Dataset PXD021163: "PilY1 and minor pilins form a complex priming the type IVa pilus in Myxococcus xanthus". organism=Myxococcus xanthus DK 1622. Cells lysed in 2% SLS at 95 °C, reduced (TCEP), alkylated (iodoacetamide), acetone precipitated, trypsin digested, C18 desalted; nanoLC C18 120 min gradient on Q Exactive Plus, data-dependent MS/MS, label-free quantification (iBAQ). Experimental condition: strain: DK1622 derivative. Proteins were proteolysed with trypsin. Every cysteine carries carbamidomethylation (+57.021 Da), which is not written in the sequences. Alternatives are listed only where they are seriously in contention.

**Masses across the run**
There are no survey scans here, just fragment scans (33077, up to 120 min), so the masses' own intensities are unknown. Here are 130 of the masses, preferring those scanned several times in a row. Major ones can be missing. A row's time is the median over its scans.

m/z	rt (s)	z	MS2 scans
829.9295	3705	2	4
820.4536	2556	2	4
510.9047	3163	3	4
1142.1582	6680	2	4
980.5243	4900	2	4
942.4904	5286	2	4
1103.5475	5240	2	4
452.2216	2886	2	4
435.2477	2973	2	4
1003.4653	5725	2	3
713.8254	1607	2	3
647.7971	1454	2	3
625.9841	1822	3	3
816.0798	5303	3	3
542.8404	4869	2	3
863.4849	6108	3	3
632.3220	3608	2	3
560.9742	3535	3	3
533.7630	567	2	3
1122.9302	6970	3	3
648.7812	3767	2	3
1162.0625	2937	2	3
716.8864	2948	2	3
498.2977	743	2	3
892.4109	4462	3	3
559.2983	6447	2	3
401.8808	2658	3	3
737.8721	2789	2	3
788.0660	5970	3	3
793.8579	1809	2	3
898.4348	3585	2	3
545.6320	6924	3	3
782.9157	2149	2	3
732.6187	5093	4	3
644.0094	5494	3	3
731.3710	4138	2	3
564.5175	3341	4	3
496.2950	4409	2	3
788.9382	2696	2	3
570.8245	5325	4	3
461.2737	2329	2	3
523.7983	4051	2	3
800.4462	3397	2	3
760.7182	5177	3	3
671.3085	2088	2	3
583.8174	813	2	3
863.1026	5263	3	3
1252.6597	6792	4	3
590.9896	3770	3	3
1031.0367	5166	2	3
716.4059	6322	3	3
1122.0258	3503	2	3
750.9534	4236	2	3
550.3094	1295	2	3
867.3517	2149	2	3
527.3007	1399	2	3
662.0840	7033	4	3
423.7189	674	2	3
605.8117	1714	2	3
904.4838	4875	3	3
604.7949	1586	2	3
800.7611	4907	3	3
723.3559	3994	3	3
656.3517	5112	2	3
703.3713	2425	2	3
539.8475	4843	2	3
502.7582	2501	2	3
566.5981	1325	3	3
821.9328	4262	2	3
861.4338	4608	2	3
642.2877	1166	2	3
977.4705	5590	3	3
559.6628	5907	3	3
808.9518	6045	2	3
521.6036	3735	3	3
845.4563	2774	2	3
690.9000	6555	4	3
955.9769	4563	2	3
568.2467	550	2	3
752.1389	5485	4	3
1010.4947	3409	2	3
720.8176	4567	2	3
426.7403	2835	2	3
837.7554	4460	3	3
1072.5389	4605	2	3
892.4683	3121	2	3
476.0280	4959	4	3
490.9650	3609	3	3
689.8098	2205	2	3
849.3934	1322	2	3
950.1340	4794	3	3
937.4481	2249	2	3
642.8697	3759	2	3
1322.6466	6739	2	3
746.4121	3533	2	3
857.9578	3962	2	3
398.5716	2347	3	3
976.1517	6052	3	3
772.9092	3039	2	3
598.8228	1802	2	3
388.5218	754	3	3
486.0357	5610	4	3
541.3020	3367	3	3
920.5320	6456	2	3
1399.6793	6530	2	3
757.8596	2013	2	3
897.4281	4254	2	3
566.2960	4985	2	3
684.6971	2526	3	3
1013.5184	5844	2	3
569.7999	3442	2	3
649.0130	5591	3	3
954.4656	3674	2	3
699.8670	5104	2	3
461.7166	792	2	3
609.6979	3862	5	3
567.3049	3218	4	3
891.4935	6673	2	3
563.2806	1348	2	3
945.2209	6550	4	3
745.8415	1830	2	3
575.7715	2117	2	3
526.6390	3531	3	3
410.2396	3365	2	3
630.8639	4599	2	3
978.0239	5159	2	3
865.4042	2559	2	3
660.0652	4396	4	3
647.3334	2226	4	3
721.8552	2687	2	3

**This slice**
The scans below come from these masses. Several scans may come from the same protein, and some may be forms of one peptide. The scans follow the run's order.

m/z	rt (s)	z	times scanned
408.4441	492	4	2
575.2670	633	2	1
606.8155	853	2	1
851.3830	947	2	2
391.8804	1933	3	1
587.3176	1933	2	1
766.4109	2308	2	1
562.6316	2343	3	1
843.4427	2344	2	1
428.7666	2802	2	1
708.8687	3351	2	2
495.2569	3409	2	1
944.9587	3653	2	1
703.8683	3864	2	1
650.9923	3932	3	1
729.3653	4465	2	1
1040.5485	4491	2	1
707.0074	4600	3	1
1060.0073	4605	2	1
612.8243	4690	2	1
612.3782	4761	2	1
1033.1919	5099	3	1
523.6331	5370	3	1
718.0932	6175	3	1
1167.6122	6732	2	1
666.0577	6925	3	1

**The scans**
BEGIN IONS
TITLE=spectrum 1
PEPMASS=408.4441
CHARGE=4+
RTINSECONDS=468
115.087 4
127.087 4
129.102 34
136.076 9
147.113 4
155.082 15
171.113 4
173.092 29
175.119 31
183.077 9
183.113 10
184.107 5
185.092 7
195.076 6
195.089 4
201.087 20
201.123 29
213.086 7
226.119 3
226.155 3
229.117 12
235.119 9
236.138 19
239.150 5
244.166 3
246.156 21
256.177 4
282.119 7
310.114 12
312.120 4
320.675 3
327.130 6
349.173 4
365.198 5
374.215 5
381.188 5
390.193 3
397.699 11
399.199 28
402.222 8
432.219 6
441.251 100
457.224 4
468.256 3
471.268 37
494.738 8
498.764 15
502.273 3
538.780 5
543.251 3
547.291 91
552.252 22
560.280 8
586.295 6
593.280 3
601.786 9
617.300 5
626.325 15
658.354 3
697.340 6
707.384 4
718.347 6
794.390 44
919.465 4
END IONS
Plausible peptides:
1. VEAEVDGHPHQGEAR - confident, 99%
Explained peaks: 175.12 y1, 246.16 y2, 432.22 y4, 560.28 y5, 697.34 y6, 349.17 y6^2, 794.39 y7, 397.70 y7^2, 494.74 y9^2, 552.25 y10^2, 601.79 y11^2, 229.12 b2, 543.25 y5-NH3, 457.22 y8-H2O^2, 201.12 a2, 310.11 internal DGH

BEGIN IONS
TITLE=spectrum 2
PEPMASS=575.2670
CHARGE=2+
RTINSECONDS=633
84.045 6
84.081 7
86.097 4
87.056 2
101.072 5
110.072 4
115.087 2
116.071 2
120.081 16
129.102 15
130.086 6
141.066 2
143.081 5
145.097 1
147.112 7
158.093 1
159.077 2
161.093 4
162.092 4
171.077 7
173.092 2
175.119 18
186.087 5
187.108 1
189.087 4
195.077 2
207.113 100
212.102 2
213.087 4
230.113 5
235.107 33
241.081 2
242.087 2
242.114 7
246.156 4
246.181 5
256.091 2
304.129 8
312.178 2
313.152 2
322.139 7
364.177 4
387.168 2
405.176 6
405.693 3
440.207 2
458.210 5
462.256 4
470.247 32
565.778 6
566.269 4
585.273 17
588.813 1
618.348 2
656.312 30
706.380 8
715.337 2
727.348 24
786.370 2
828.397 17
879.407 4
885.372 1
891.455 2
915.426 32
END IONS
Plausible peptides:
1. SFSTAADGTHR - confident, 99%
Explained peaks: 175.12 y1, 312.18 y2, 470.25 y4, 585.27 y5, 656.31 y6, 727.35 y7, 364.18 y7^2, 828.40 y8, 915.43 y9, 235.11 b2, 322.14 b3, 158.09 y1-NH3, 405.69 y8-H2O^2, 304.13 b3-H2O, 405.18 b4-H2O, 207.11 a2, 566.27 prec-H2O^2, 115.09 internal AA-CO, 141.07 internal GT-H2O, 143.08 internal AA, 145.10 internal TA-CO, 159.08 internal GT, 161.09 internal ST-CO, 171.08 internal ST-H2O, 173.09 internal TA, 189.09 internal ST, 110.07 immonium H, 120.08 immonium F

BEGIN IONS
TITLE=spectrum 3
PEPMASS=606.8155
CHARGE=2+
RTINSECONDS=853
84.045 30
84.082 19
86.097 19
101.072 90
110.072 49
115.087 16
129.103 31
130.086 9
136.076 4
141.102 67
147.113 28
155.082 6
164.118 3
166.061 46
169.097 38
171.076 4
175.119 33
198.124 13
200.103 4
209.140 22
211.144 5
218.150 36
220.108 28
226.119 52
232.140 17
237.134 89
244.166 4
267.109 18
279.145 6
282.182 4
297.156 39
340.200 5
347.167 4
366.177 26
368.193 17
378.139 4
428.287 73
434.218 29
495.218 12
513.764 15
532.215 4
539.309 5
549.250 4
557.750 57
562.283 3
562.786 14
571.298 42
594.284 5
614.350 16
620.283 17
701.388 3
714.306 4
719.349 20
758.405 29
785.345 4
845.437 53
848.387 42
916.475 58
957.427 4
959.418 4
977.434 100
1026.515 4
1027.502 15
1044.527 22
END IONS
Plausible peptides:
1. APQASGSGEPLAK - confident, 99%
Explained peaks: 147.11 y1, 218.15 y2, 428.29 y4, 614.35 y6, 701.39 y7, 758.41 y8, 845.44 y9, 916.48 y10, 1044.53 y11, 571.30 y12^2, 169.10 b2, 297.16 b3, 368.19 b4, 785.35 b9, 129.10 y1-H2O, 130.09 y1-NH3, 1026.52 y11-H2O, 1027.50 y11-NH3, 513.76 y11-H2O^2, 562.79 y12-NH3^2, 279.15 b3-H2O, 495.22 b6-NH3, 141.10 a2, 340.20 a4, 198.12 internal PQ-CO, 200.10 internal QA, 211.14 internal PL, 226.12 internal PQ, 282.18 internal PLA, 84.05 immonium E-H2O, 84.08 immonium K-NH3, 86.10 immonium L/I, 101.07 immonium Q

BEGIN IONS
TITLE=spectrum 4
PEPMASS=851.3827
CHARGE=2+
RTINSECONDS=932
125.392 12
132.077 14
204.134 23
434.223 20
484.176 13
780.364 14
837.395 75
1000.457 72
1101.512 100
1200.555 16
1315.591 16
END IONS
Plausible peptides:
1. GGQGSDVTYGSASTTEGK - fairly confident, 90%
Explained peaks: 204.13 y2, 434.22 y4, 780.36 y8, 837.40 y9, 1000.46 y10, 1101.51 y11, 1200.56 y12, 1315.59 y13, 484.18 b6-H2O

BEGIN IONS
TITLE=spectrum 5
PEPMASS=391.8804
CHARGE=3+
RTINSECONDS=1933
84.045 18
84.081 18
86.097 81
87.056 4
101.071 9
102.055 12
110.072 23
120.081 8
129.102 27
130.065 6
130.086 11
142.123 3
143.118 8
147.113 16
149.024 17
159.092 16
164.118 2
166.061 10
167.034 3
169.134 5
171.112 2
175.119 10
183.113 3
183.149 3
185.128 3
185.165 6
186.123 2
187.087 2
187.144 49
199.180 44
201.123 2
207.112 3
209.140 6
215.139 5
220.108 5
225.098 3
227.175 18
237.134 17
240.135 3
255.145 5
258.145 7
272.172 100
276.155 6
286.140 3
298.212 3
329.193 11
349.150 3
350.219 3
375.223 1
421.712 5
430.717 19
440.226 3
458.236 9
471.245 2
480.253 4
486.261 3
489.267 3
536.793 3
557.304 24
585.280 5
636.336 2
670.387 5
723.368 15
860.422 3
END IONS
Plausible peptides:
1. TLVHSFNVEK - confident, 99%
Explained peaks: 147.11 y1, 276.16 y2, 375.22 y3, 489.27 y4, 636.34 y5, 723.37 y6, 860.42 y7, 430.72 y7^2, 480.25 y8^2, 536.79 y9^2, 215.14 b2, 129.10 y1-H2O, 130.09 y1-NH3, 258.15 y2-H2O, 421.71 y7-H2O^2, 471.25 y8-H2O^2, 187.14 a2, 349.15 internal SFN, 350.22 internal LVH, 84.05 immonium E-H2O, 84.08 immonium K-NH3, 86.10 immonium L/I, 87.06 immonium N, 102.06 immonium E, 110.07 immonium H, 120.08 immonium F

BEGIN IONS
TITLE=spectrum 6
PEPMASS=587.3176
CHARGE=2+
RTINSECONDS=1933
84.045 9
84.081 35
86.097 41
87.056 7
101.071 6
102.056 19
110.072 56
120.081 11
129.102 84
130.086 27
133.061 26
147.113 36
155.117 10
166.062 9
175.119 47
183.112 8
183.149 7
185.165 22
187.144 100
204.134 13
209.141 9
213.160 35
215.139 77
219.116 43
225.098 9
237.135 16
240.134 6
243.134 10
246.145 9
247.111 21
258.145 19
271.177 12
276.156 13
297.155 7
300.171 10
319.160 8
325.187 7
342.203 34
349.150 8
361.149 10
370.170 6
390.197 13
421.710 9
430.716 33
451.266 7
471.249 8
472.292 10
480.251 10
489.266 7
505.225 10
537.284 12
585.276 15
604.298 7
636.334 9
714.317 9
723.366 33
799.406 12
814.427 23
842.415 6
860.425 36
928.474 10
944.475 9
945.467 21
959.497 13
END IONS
Same neutral mass as scan 5, at another charge and at about the same time. Recurring here: that scan's y1, y2, y4, y5, y6, y7, y7^2 and y8^2.
Plausible peptides:
1. TLVHSFNVEK - confident, 99%
Explained peaks: 147.11 y1, 276.16 y2, 489.27 y4, 636.33 y5, 723.37 y6, 860.43 y7, 430.72 y7^2, 959.50 y8, 480.25 y8^2, 215.14 b2, 451.27 b4, 799.41 b7, 129.10 y1-H2O, 130.09 y1-NH3, 258.15 y2-H2O, 842.42 y7-H2O, 421.71 y7-H2O^2, 187.14 a2, 185.17 internal LV-CO, 209.14 internal VH-CO, 213.16 internal LV, 225.10 internal HS, 237.14 internal VH, 349.15 internal SFN, 84.05 immonium E-H2O, 84.08 immonium K-NH3, 86.10 immonium L/I, 87.06 immonium N, 102.06 immonium E, 110.07 immonium H, 120.08 immonium F

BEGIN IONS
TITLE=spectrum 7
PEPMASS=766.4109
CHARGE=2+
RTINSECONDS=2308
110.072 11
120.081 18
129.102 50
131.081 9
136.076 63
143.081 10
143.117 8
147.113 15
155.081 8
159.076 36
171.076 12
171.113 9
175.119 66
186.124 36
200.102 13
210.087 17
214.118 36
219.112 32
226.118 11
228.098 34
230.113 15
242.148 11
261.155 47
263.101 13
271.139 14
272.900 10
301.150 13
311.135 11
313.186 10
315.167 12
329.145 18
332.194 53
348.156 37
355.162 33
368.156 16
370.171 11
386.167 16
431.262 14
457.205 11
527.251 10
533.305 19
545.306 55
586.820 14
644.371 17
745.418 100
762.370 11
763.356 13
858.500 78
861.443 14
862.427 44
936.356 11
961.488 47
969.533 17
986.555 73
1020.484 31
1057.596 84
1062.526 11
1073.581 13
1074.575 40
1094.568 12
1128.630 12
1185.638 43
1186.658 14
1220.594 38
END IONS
Plausible peptides:
1. ASSTGAAQLTVNVAGGK - confident, 99%
Explained peaks: 147.11 y1, 261.16 y3, 332.19 y4, 431.26 y5, 545.31 y6, 644.37 y7, 745.42 y8, 858.50 y9, 986.56 y10, 1057.60 y11, 1128.63 y12, 1185.64 y13, 159.08 b2, 129.10 y1-H2O, 186.12 y2-H2O, 315.17 y4-NH3, 969.53 y10-NH3, 228.10 b3-H2O, 329.15 b4-H2O, 386.17 b5-H2O, 457.21 b6-H2O, 131.08 a2, 143.08 internal AA, 143.12 internal VA-CO, 171.11 internal VA, 200.10 internal AQ, 214.12 internal VN, 230.11 internal TGA, 242.15 internal QL, 271.14 internal AAQ, 301.15 internal TGAA, 313.19 internal AQL

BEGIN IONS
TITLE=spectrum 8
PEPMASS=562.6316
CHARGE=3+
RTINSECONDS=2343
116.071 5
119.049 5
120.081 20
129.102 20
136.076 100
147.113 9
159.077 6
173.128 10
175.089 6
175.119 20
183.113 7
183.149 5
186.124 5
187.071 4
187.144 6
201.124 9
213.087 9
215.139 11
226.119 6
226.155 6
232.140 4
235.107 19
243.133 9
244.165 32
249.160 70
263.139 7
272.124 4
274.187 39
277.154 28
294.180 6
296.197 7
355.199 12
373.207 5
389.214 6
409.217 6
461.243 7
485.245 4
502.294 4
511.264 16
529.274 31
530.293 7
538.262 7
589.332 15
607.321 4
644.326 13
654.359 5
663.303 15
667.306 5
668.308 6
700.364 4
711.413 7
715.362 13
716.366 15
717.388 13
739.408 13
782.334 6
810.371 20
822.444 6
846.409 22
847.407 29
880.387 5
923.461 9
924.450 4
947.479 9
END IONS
Plausible peptides:
1. RAEATPLTEQSIDVR - confident, 99%
Explained peaks: 175.12 y1, 274.19 y2, 389.21 y3, 502.29 y4, 589.33 y5, 717.39 y6, 947.48 y8, 529.27 b5, 739.41 b7, 700.36 y6-NH3, 511.26 b5-H2O, 822.44 b8-H2O, 711.41 a7, 272.12 internal AEA

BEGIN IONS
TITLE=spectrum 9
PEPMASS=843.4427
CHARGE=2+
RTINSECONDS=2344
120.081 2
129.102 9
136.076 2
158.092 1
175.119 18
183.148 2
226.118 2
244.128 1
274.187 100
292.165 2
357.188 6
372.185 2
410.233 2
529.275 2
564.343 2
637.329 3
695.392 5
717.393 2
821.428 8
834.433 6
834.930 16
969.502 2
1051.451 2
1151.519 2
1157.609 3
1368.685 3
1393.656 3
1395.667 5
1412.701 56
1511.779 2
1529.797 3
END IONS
Same neutral mass as scan 8, in a different charge state and at about the same time. Recurring here: that scan's b5, y1, y2 and y6.
Plausible peptides:
1. RAEATPLTEQSIDVR - fairly confident, 90%
Explained peaks: 175.12 y1, 274.19 y2, 717.39 y6, 1157.61 y10, 1529.80 y14, 357.19 b3, 529.28 b5, 969.50 b9, 1412.70 b13, 1511.78 b14, 158.09 y1-NH3, 372.19 y3-NH3, 1395.67 b13-NH3, 834.43 prec-H2O^2, 834.93 prec-NH3^2

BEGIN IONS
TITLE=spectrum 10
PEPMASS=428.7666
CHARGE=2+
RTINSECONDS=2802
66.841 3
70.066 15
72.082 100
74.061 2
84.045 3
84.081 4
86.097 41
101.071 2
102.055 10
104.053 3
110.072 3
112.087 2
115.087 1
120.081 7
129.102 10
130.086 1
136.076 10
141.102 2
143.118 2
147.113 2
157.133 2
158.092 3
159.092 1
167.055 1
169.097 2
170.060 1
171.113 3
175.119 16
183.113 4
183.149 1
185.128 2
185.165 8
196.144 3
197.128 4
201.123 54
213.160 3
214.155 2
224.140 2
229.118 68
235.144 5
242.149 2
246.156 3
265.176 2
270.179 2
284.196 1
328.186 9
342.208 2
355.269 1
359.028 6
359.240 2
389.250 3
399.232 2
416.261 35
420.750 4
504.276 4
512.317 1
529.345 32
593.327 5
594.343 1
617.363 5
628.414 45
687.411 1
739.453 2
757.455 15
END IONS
Plausible peptides:
1. VEVLGLAR - confident, 99%
Explained peaks: 175.12 y1, 246.16 y2, 359.24 y3, 416.26 y4, 529.35 y5, 265.18 y5^2, 628.41 y6, 757.46 y7, 229.12 b2, 328.19 b3, 158.09 y1-NH3, 399.23 y4-NH3, 512.32 y5-NH3, 201.12 a2, 143.12 internal LG-CO, 157.13 internal LA-CO, 171.11 internal LG, 185.13 internal LA, 185.17 internal VL-CO, 213.16 internal VL, 242.15 internal GLA, 270.18 internal VLG, 284.20 internal LGL, 72.08 immonium V, 84.05 immonium E-H2O, 86.10 immonium L/I, 102.06 immonium E, 112.09 immonium R-NH3

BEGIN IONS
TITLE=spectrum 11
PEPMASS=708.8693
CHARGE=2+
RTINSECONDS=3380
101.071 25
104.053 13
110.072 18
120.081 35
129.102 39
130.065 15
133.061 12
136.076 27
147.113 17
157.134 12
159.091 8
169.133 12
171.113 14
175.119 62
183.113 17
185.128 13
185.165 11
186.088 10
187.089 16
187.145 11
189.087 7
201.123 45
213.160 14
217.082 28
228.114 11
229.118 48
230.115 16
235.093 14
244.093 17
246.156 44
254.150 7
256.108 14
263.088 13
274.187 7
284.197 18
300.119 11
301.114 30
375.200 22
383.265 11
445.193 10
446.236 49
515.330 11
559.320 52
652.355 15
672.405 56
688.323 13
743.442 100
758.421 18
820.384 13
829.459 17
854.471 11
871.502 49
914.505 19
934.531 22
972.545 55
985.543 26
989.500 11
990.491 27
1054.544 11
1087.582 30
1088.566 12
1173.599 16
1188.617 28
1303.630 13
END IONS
Plausible peptides:
1. LDTDTQALLAEAR - confident, 99%
Explained peaks: 175.12 y1, 246.16 y2, 375.20 y3, 446.24 y4, 559.32 y5, 672.41 y6, 743.44 y7, 871.50 y8, 972.55 y9, 1087.58 y10, 1188.62 y11, 229.12 b2, 445.19 b4, 854.47 y8-NH3, 201.12 a2, 157.13 internal AL-CO, 185.13 internal AL, 189.09 internal DT-CO, 217.08 internal DT, 230.12 internal TQ, 101.07 immonium Q

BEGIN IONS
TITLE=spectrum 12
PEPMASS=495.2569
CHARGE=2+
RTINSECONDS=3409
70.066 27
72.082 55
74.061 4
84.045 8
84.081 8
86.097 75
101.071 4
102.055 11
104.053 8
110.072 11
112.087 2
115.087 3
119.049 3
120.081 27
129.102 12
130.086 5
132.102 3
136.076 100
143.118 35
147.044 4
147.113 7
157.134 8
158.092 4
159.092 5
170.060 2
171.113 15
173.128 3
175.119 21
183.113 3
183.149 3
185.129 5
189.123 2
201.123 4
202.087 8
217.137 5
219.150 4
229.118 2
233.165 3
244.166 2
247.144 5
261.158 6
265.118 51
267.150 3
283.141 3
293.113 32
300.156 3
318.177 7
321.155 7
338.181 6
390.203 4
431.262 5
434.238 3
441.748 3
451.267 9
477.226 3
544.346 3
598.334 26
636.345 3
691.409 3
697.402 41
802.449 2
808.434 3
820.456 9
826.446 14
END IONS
Plausible peptides:
1. YEVFLYR - confident, 99%
Explained peaks: 175.12 y1, 338.18 y2, 451.27 y3, 598.33 y4, 697.40 y5, 826.45 y6, 293.11 b2, 158.09 y1-NH3, 321.16 y2-NH3, 434.24 y3-NH3, 808.43 y6-H2O, 265.12 a2, 201.12 internal EV-CO, 219.15 internal VF-CO, 229.12 internal EV, 247.14 internal VF, 72.08 immonium V, 84.05 immonium E-H2O, 86.10 immonium L/I, 102.06 immonium E, 112.09 immonium R-NH3, 120.08 immonium F, 136.08 immonium Y
Looks chimeric with: AVEFLLGNK [z=2] - 147.11 y1, 171.11 b2, 261.16 y2, 300.16 b3, 318.18 y3, 431.26 y4, 544.35 y5, 691.41 y6, 820.46 y7

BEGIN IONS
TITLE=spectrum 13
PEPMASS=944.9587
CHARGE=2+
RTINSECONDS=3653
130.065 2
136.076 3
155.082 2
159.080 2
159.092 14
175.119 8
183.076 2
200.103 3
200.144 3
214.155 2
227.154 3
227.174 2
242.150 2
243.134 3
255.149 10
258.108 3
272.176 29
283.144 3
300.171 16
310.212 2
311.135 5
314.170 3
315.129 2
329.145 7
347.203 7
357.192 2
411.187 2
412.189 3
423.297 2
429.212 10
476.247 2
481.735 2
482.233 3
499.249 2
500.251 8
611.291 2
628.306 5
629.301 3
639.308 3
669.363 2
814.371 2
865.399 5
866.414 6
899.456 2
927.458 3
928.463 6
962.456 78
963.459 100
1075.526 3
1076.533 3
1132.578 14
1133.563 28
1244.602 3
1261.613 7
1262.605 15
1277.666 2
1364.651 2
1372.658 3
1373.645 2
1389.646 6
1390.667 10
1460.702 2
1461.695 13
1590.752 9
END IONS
Plausible peptides:
1. WLEAQEGLPPEYEATR - confident, 99%
Explained peaks: 175.12 y1, 347.20 y3, 476.25 y4, 639.31 y5, 865.40 y7, 962.46 y8, 481.74 y8^2, 1075.53 y9, 1261.61 y11, 1389.65 y12, 1460.70 y13, 300.17 b2, 429.21 b3, 500.25 b4, 628.31 b5, 814.37 b7, 927.46 b8, 482.23 b4-H2O, 611.29 b5-NH3, 272.18 a2, 899.46 a8, 200.10 internal AQ, 243.13 internal LE, 258.11 internal QE, 311.14 internal EAQ-H2O, 314.17 internal LEA, 315.13 internal QEG, 329.15 internal EAQ, 136.08 immonium Y, 159.09 immonium W, 1076.53 y9 13C

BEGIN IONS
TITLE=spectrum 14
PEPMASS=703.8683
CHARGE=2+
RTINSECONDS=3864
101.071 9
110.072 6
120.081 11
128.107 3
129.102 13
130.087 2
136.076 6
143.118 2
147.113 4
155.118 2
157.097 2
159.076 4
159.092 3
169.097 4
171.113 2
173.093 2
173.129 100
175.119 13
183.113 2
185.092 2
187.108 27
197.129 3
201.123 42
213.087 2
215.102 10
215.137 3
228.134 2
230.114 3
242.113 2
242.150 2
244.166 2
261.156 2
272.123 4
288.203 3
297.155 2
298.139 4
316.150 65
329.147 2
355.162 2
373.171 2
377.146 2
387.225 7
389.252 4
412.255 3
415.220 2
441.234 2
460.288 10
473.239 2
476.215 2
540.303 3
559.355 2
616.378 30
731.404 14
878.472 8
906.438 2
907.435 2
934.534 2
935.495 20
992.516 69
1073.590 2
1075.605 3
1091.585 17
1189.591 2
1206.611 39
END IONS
Plausible peptides:
1. TVDVGGFDGVATLR - confident, 99%
Explained peaks: 175.12 y1, 288.20 y2, 389.25 y3, 460.29 y4, 559.36 y5, 616.38 y6, 731.40 y7, 878.47 y8, 935.50 y9, 992.52 y10, 1091.59 y11, 1206.61 y12, 201.12 b2, 316.15 b3, 415.22 b4, 1189.59 y12-NH3, 183.11 b2-H2O, 298.14 b3-H2O, 173.13 a2, 387.23 a4, 129.10 internal VG-CO, 143.12 internal VA-CO, 157.10 internal VG, 171.11 internal VA, 173.09 internal AT, 187.11 internal VD-CO, 197.13 internal TL-H2O, 215.10 internal VD, 215.14 internal TL, 228.13 internal GVA, 272.12 internal DVG, 329.15 internal DVGG, 377.15 internal GGFD, 120.08 immonium F

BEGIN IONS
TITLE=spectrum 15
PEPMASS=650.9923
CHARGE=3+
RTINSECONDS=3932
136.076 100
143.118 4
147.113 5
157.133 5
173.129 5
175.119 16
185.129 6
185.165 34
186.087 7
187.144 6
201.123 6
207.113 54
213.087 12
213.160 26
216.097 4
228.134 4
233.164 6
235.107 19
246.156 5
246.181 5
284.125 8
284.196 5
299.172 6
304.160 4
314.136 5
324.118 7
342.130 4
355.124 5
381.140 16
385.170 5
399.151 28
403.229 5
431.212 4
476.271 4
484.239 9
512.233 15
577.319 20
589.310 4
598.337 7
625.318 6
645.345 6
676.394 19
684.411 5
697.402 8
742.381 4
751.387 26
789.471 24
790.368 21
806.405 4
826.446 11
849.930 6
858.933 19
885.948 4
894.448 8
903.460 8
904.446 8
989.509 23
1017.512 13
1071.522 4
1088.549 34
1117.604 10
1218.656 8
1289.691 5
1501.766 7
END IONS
Compared with scan 12, this peptide measures about 961.46 Da heavier. The peaks in common include that scan's y1, y4, y5 and y6.
Plausible peptides:
1. YAGGTPDATKYEVFLYR - confident, 99%
Explained peaks: 175.12 y1, 598.34 y4, 697.40 y5, 826.45 y6, 989.51 y7, 1117.60 y8, 1218.66 y9, 1289.69 y10, 645.35 y10^2, 1501.77 y12, 751.39 y12^2, 858.93 y15^2, 894.45 y16^2, 235.11 b2, 742.38 y12-H2O^2, 849.93 y15-H2O^2, 207.11 a2, 186.09 internal AGG, 213.09 internal PD, 216.10 internal GGT, 284.13 internal PDA, 314.14 internal TPD, 385.17 internal TPDA, 136.08 immonium Y
Looks chimeric with: VLANLNSWVER [z=2] - 213.16 b2, 284.20 b3, 304.16 y2, 403.23 y3, 589.31 y4, 1017.51 y8, 1088.55 y9

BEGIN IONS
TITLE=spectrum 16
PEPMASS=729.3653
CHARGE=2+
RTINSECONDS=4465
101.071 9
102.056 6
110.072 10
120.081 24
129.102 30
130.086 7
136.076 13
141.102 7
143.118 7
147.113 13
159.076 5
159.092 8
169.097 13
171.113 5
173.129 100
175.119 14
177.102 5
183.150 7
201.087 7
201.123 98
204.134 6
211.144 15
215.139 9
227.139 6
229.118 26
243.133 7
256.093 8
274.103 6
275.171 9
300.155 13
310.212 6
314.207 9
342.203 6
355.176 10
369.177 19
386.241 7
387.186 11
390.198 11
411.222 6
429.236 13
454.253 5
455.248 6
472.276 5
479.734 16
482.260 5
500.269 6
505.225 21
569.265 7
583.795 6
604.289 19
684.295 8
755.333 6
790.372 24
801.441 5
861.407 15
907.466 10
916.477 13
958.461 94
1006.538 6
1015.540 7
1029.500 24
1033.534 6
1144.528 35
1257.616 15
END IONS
Plausible peptides:
1. SLLDAPAWVDDAGK - confident, 99%
Explained peaks: 147.11 y1, 204.13 y2, 275.17 y3, 390.20 y4, 505.23 y5, 604.29 y6, 790.37 y7, 861.41 y8, 958.46 y9, 479.73 y9^2, 1029.50 y10, 1144.53 y11, 1257.62 y12, 201.12 b2, 314.21 b3, 429.24 b4, 500.27 b5, 129.10 y1-H2O, 130.09 y1-NH3, 411.22 b4-H2O, 482.26 b5-H2O, 173.13 a2, 472.28 a5, 141.10 internal AP-CO, 169.10 internal AP, 229.12 internal LD, 300.16 internal LDA, 342.20 internal LLD, 355.18 internal PAW, 684.30 internal PAWVDD, 159.09 immonium W

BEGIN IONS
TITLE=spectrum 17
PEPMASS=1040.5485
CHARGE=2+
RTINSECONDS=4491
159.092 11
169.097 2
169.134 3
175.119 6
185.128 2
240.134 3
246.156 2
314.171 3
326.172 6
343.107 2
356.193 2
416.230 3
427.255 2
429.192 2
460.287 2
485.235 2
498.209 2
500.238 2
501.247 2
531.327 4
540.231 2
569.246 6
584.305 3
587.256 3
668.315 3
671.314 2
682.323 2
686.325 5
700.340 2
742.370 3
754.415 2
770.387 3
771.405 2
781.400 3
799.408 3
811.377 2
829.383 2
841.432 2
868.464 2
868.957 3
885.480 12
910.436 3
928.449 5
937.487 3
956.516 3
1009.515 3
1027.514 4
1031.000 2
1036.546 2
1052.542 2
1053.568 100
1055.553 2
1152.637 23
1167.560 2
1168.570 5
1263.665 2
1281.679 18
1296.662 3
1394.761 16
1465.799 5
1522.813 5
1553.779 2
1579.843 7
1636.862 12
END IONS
Plausible peptides:
1. VSAWGGGALEVPAPQEATLAR - confident, 99%
Explained peaks: 175.12 y1, 246.16 y2, 460.29 y4, 531.33 y5, 885.48 y8, 956.52 y9, 1053.57 y10, 1152.64 y11, 1281.68 y12, 1394.76 y13, 1465.80 y14, 1522.81 y15, 1579.84 y16, 1636.86 y17, 501.25 b5, 686.33 b8, 799.41 b9, 928.45 b10, 1027.51 b11, 771.41 y7-NH3, 1036.55 y10-NH3, 1263.67 y12-H2O, 169.10 b2-H2O, 240.13 b3-H2O, 668.32 b8-H2O, 781.40 b9-H2O, 910.44 b10-H2O, 1009.52 b11-H2O, 185.13 internal AL, 314.17 internal ALE, 326.17 internal EVP, 159.09 immonium W

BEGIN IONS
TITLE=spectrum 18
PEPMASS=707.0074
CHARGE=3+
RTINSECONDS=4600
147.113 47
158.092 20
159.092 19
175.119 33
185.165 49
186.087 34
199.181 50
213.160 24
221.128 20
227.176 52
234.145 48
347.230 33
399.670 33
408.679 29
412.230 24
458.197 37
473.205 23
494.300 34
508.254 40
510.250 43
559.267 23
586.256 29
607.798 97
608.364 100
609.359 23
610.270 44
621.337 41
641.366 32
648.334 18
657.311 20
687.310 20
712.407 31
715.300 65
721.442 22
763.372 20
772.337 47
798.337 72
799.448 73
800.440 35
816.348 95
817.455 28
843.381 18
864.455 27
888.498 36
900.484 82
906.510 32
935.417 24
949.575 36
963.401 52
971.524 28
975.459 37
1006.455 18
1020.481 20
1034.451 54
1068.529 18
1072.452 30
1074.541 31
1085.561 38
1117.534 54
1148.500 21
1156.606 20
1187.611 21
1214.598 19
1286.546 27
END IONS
Plausible peptides:
1. ARDDQETFANATSAFFLSK - confident, 99%
Explained peaks: 147.11 y1, 234.15 y2, 347.23 y3, 494.30 y4, 641.37 y5, 712.41 y6, 799.45 y7, 900.48 y8, 971.52 y9, 1085.56 y10, 1156.61 y11, 458.20 b4, 586.26 b5, 715.30 b6, 816.35 b7, 408.68 b7^2, 1034.45 b9, 1148.50 b10, 610.27 b11^2, 1068.53 y10-NH3, 798.34 b7-H2O, 399.67 b7-H2O^2, 473.21 b8-H2O^2, 687.31 a6, 1006.46 a9, 158.09 internal AN-CO, 186.09 internal AN

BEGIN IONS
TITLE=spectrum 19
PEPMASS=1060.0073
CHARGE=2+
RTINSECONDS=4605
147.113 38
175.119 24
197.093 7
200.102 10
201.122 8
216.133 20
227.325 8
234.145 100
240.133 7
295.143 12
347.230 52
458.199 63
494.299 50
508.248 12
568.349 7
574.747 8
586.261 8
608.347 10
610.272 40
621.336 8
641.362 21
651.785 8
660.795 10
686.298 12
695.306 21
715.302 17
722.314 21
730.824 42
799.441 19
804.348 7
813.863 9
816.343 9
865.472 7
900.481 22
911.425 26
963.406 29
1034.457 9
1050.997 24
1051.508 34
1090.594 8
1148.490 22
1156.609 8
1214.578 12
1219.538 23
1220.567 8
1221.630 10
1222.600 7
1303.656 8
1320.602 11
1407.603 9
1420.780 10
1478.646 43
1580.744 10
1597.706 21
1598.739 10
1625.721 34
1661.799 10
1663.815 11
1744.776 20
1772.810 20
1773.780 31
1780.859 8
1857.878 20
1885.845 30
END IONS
Same neutral mass as scan 18, at another charge and at about the same time. Shared peaks include scan 18's y1, y2, y3, y4, y5, y7, y8 and y11.
Plausible peptides:
1. ARDDQETFANATSAFFLSK - confident, 99%
Explained peaks: 147.11 y1, 234.15 y2, 347.23 y3, 494.30 y4, 641.36 y5, 799.44 y7, 900.48 y8, 1156.61 y11, 1303.66 y12, 1661.80 y15, 458.20 b4, 586.26 b5, 715.30 b6, 816.34 b7, 963.41 b8, 1034.46 b9, 1148.49 b10, 574.75 b10^2, 1219.54 b11, 610.27 b11^2, 1320.60 b12, 660.80 b12^2, 1407.60 b13, 1478.65 b14, 1625.72 b15, 1772.81 b16, 1885.85 b17, 216.13 y2-H2O, 651.79 b12-H2O^2, 695.31 b13-H2O^2, 730.82 b14-H2O^2, 804.35 b15-H2O^2, 1857.88 a17, 1051.00 prec-H2O^2, 1051.51 prec-NH3^2, 201.12 internal LS, 295.14 internal FF

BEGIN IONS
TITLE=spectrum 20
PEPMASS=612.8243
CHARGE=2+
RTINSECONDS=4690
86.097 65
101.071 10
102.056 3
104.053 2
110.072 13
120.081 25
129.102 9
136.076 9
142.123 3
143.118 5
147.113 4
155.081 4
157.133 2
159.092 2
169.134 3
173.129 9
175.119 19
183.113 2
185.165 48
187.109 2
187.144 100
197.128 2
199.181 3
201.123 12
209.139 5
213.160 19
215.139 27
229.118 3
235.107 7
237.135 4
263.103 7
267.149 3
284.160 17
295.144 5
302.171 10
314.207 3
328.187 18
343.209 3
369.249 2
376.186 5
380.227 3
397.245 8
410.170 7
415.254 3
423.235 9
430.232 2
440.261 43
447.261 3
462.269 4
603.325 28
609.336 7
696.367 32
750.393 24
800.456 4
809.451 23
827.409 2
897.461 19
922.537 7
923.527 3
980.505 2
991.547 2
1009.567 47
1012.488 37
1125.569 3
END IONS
Plausible peptides:
1. VLDFFYPPAR - confident, 99%
Explained peaks: 175.12 y1, 343.21 y3, 440.26 y4, 603.33 y5, 750.39 y6, 897.46 y7, 1012.49 y8, 1125.57 y9, 213.16 b2, 328.19 b3, 423.24 y4-NH3, 185.17 a2, 201.12 internal LD-CO, 229.12 internal LD, 235.11 internal DF-CO, 263.10 internal DF, 267.15 internal FF-CO, 295.14 internal FF, 376.19 internal LDF, 410.17 internal DFF, 86.10 immonium L/I, 120.08 immonium F, 136.08 immonium Y
Looks chimeric with: TISLISFSTVR [z=2] - 215.14 b2, 302.17 b3, 415.25 b4, 462.27 y4, 609.34 y5, 696.37 y6, 809.45 y7, 922.54 y8, 1009.57 y9

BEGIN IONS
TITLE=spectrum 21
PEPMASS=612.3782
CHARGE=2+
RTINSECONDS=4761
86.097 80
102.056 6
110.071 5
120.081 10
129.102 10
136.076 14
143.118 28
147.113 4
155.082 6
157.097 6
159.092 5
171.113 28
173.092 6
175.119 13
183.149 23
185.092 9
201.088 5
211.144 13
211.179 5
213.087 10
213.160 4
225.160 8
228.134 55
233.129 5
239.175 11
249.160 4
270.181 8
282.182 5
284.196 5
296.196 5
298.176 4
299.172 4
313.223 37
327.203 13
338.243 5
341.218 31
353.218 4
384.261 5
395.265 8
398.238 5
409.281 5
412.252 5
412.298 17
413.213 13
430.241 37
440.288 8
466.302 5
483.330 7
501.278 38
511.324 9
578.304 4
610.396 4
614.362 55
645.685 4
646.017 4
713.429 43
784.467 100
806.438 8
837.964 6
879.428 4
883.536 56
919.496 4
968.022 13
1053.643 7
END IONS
Plausible peptides:
1. GLGLVAVLAPGTR - confident, 99%
Explained peaks: 175.12 y1, 430.24 y4, 501.28 y5, 614.36 y6, 713.43 y7, 784.47 y8, 883.54 y9, 1053.64 y11, 171.11 b2, 228.13 b3, 341.22 b4, 440.29 b5, 511.32 b6, 610.40 b7, 413.21 y4-NH3, 299.17 y6-NH3^2, 143.12 a2, 313.22 a4, 483.33 a6, 155.08 internal PG, 213.16 internal LV, 270.18 internal GLV, 282.18 internal LAP, 284.20 internal LGL, 86.10 immonium L/I

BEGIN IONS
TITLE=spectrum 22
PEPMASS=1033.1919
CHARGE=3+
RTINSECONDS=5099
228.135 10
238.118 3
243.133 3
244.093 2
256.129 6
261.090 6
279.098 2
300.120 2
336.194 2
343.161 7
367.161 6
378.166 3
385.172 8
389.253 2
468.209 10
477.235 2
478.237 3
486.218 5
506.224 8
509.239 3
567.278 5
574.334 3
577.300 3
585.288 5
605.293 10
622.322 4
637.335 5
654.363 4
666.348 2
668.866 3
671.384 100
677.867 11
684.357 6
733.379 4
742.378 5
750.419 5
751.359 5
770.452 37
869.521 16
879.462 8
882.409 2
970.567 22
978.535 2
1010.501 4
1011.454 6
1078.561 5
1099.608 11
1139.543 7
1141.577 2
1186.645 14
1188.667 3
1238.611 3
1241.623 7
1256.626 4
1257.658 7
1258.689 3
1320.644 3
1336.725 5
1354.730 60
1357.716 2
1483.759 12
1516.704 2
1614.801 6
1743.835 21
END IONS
Plausible peptides:
1. VQDYVKPTFYLEMEPASETVVPGQTLR - confident, 99%
Explained peaks: 389.25 y3, 574.33 y5, 671.38 y6, 336.19 y6^2, 770.45 y7, 869.52 y8, 970.57 y9, 1099.61 y10, 1186.65 y11, 1010.50 y18^2, 228.14 b2, 343.16 b3, 506.22 b4, 605.29 b5, 733.38 b6, 1078.56 b9, 1241.62 b10, 677.87 b11^2, 1483.76 b12, 742.38 b12^2, 1614.80 b13, 1743.84 b14, 654.36 y6-NH3, 1336.73 y13-H2O, 668.87 y13-H2O^2, 1238.61 y22-NH3^2, 577.30 a5, 238.12 internal PAS-H2O, 243.13 internal LE, 244.09 internal QD, 256.13 internal PAS, 261.09 internal EM, 279.10 internal DY, 378.17 internal DYV, 385.17 internal EPAS, 486.22 internal PASET, 509.24 internal PTFY, 585.29 internal PASETV, 622.32 internal PTFYL

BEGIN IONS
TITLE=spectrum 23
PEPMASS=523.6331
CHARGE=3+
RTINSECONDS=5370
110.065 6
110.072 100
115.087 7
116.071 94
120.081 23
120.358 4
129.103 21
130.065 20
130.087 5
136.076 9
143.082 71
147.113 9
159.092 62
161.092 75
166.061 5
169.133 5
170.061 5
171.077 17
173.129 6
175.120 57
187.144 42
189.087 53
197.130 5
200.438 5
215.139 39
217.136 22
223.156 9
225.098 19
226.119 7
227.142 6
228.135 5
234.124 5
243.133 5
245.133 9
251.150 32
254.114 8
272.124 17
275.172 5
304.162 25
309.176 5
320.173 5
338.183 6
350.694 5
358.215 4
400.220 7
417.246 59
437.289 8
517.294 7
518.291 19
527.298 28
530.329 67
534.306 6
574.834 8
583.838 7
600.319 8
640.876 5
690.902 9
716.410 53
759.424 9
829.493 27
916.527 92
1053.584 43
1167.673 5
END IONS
Plausible peptides:
1. STTLLHSLWLLER - confident, 99%
Explained peaks: 175.12 y1, 304.16 y2, 417.25 y3, 530.33 y4, 716.41 y5, 829.49 y6, 916.53 y7, 1053.58 y8, 527.30 y8^2, 583.84 y9^2, 690.90 y11^2, 189.09 b2, 400.22 y3-NH3, 518.29 y8-H2O^2, 574.83 y9-H2O^2, 171.08 b2-H2O, 272.12 b3-H2O, 161.09 a2, 187.14 internal TL-CO, 197.13 internal TL-H2O, 215.14 internal TL, 223.16 internal LH-CO, 225.10 internal HS, 243.13 internal LE, 251.15 internal LH, 320.17 internal LHS-H2O, 338.18 internal LHS, 110.07 immonium H, 159.09 immonium W

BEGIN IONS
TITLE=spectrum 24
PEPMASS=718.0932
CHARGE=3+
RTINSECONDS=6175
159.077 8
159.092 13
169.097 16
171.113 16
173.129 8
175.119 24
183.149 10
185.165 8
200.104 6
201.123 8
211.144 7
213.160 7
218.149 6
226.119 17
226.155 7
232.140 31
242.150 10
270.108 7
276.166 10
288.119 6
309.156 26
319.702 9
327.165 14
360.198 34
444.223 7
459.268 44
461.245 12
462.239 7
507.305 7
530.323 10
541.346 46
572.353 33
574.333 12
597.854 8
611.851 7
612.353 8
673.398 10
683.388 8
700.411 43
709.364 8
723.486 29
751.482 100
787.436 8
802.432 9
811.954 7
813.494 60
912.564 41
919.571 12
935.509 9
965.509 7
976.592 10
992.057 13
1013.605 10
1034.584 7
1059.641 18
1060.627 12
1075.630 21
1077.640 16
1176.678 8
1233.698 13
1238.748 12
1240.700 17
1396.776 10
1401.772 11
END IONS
Plausible peptides:
1. RVTLAPLPAGTYVLQLVQGR - confident, 99%
Explained peaks: 175.12 y1, 232.14 y2, 360.20 y3, 459.27 y4, 572.35 y5, 700.41 y6, 813.49 y7, 912.56 y8, 1075.63 y9, 1176.68 y10, 1233.70 y11, 1401.77 y13, 541.35 b5, 319.70 b6^2, 751.48 b7, 919.57 b9, 976.59 b10, 1077.64 b11, 1240.70 b12, 683.39 y6-NH3, 1059.64 b11-H2O, 530.32 b11-H2O^2, 611.85 b12-H2O^2, 723.49 a7, 159.08 internal GT, 169.10 internal AP, 173.13 internal VT-CO, 183.15 internal PL-CO, 185.17 internal VL-CO, 201.12 internal VT, 211.14 internal PL, 213.16 internal VL, 226.12 internal PAG, 242.15 internal LQ, 327.17 internal PAGT, 612.35 b12-H2O^2 13C

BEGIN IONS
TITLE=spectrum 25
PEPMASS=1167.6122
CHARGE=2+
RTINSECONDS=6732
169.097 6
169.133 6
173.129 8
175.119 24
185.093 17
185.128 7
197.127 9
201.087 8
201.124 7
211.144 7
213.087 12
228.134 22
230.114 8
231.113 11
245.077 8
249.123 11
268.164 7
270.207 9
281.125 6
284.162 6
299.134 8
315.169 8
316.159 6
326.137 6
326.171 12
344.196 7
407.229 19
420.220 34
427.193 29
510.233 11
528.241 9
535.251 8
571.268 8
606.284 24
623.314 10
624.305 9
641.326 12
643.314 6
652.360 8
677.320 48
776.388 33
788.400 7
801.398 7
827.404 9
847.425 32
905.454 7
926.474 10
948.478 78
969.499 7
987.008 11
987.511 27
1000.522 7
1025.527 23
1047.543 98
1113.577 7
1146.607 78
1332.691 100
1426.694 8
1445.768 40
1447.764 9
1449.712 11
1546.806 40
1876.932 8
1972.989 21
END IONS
Plausible peptides:
1. FTLPSNQTLWVVTAVAADTSGR - confident, 99%
Explained peaks: 175.12 y1, 420.22 y4, 535.25 y5, 606.28 y6, 677.32 y7, 776.39 y8, 847.43 y9, 948.48 y10, 1047.54 y11, 1146.61 y12, 1332.69 y13, 1445.77 y14, 1546.81 y15, 1972.99 y19, 987.01 y19^2, 249.12 b2, 788.40 b7, 231.11 b2-H2O, 344.20 b3-H2O, 643.31 b6-NH3, 173.13 internal VT-CO, 185.09 internal PS, 201.12 internal VT, 211.14 internal LP, 230.11 internal QT, 281.13 internal PSN-H2O, 299.13 internal PSN, 427.19 internal PSNQ, 528.24 internal PSNQT, 641.33 internal PSNQTL

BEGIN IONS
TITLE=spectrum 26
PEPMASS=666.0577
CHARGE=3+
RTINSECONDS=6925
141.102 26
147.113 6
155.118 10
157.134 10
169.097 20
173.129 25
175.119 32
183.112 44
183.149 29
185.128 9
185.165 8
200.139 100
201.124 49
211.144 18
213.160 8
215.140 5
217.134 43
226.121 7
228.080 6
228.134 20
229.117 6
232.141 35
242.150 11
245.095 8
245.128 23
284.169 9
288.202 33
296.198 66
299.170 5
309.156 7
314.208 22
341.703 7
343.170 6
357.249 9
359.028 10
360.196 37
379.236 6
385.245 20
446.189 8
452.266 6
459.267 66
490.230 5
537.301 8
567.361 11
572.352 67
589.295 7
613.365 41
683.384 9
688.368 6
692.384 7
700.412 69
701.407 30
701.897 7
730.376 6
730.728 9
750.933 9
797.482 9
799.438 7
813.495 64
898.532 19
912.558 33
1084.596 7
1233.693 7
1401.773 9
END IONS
Against scan 24, the neutral mass is about 156.11 Da lighter. Shared peaks include that scan's y3, y4, y5, y6, y7, y8, y11 and y13. Moved by the same mass: that scan's b5 to 385.25 (b4 here), b12 to 1084.60 (b11 here).
Plausible peptides:
1. VTLAPLPAGTYVLQLVQGR - confident, 99%
Explained peaks: 175.12 y1, 232.14 y2, 360.20 y3, 459.27 y4, 572.35 y5, 700.41 y6, 813.50 y7, 912.56 y8, 1233.69 y11, 1401.77 y13, 701.41 y13^2, 898.53 y17^2, 201.12 b2, 314.21 b3, 385.25 b4, 1084.60 b11, 343.17 y3-NH3, 683.38 y6-NH3, 692.38 y13-H2O^2, 183.11 b2-H2O, 296.20 b3-H2O, 173.13 a2, 357.25 a4, 141.10 internal AP-CO, 157.13 internal LA-CO, 169.10 internal AP, 183.15 internal PL-CO, 185.13 internal LA, 185.17 internal VL-CO, 200.14 internal VQ-CO, 211.14 internal PL, 213.16 internal VL, 215.14 internal TL, 226.12 internal PAG, 228.13 internal VQ, 242.15 internal LQ, 379.24 internal APLP, 490.23 internal PAGTY, 537.30 internal PLPAGT, 589.30 internal PAGTYV

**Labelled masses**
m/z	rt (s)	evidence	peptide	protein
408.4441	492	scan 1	VEAEVDGHPHQGEAR	Alpha-2-macroglobulin (Q1DES0)
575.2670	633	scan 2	SFSTAADGTHR	Alpha-2-macroglobulin (Q1DES0)
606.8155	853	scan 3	APQASGSGEPLAK	Alpha-2-macroglobulin (Q1DES0)
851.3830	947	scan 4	GGQGSDVTYGSASTTEGK	Alpha-2-macroglobulin (Q1DES0)
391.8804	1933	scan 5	TLVHSFNVEK	Alpha-2-macroglobulin (Q1DES0)
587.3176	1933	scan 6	TLVHSFNVEK	Alpha-2-macroglobulin (Q1DES0)
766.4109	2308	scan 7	ASSTGAAQLTVNVAGGK	Alpha-2-macroglobulin (Q1DES0)
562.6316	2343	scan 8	RAEATPLTEQSIDVR	Alpha-2-macroglobulin (Q1DES0)
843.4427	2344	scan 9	RAEATPLTEQSIDVR	Alpha-2-macroglobulin (Q1DES0)
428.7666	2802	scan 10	VEVLGLAR	Alpha-2-macroglobulin (Q1DES0)
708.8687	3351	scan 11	LDTDTQALLAEAR	Alpha-2-macroglobulin (Q1DES0)
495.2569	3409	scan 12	YEVFLYR	Alpha-2-macroglobulin (Q1DES0)
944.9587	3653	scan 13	WLEAQEGLPPEYEATR	Alpha-2-macroglobulin (Q1DES0)
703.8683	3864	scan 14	TVDVGGFDGVATLR	Alpha-2-macroglobulin (Q1DES0)
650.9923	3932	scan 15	YAGGTPDATKYEVFLYR	Alpha-2-macroglobulin (Q1DES0)
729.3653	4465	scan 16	SLLDAPAWVDDAGK	Alpha-2-macroglobulin (Q1DES0)
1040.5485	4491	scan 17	VSAWGGGALEVPAPQEATLAR	Alpha-2-macroglobulin (Q1DES0)
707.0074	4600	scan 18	ARDDQETFANATSAFFLSK	Alpha-2-macroglobulin (Q1DES0)
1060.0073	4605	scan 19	ARDDQETFANATSAFFLSK	Alpha-2-macroglobulin (Q1DES0)
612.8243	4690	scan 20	VLDFFYPPAR	Alpha-2-macroglobulin (Q1DES0)
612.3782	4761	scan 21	GLGLVAVLAPGTR	Alpha-2-macroglobulin (Q1DES0)
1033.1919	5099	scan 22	VQDYVKPTFYLEMEPASETVVPGQTLR	Alpha-2-macroglobulin (Q1DES0)
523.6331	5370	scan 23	STTLLHSLWLLER	Alpha-2-macroglobulin (Q1DES0)
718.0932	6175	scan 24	RVTLAPLPAGTYVLQLVQGR	Alpha-2-macroglobulin (Q1DES0)
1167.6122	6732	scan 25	FTLPSNQTLWVVTAVAADTSGR	Alpha-2-macroglobulin (Q1DES0)
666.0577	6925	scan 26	VTLAPLPAGTYVLQLVQGR	Alpha-2-macroglobulin (Q1DES0)

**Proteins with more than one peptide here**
- Scans 1, 2, 3, 4, 5, 6, 7, 8, 9, 10, 11, 12, 13, 14, 15, 16, 17, 18, 19, 20, 21, 22, 23, 24, 25 and 26: 23 peptides of Alpha-2-macroglobulin (MXAN_0585, Q1DES0). These scans cover residues 120-132, 183-202, 378-419, 427-475, 534-560, 611-621, 724-733, 776-790, 823-832, 900-921, 1004-1020, 1042-1062, 1116-1128, 1191-1206, 1335-1347 and 1373-1399 of its 1572 residues.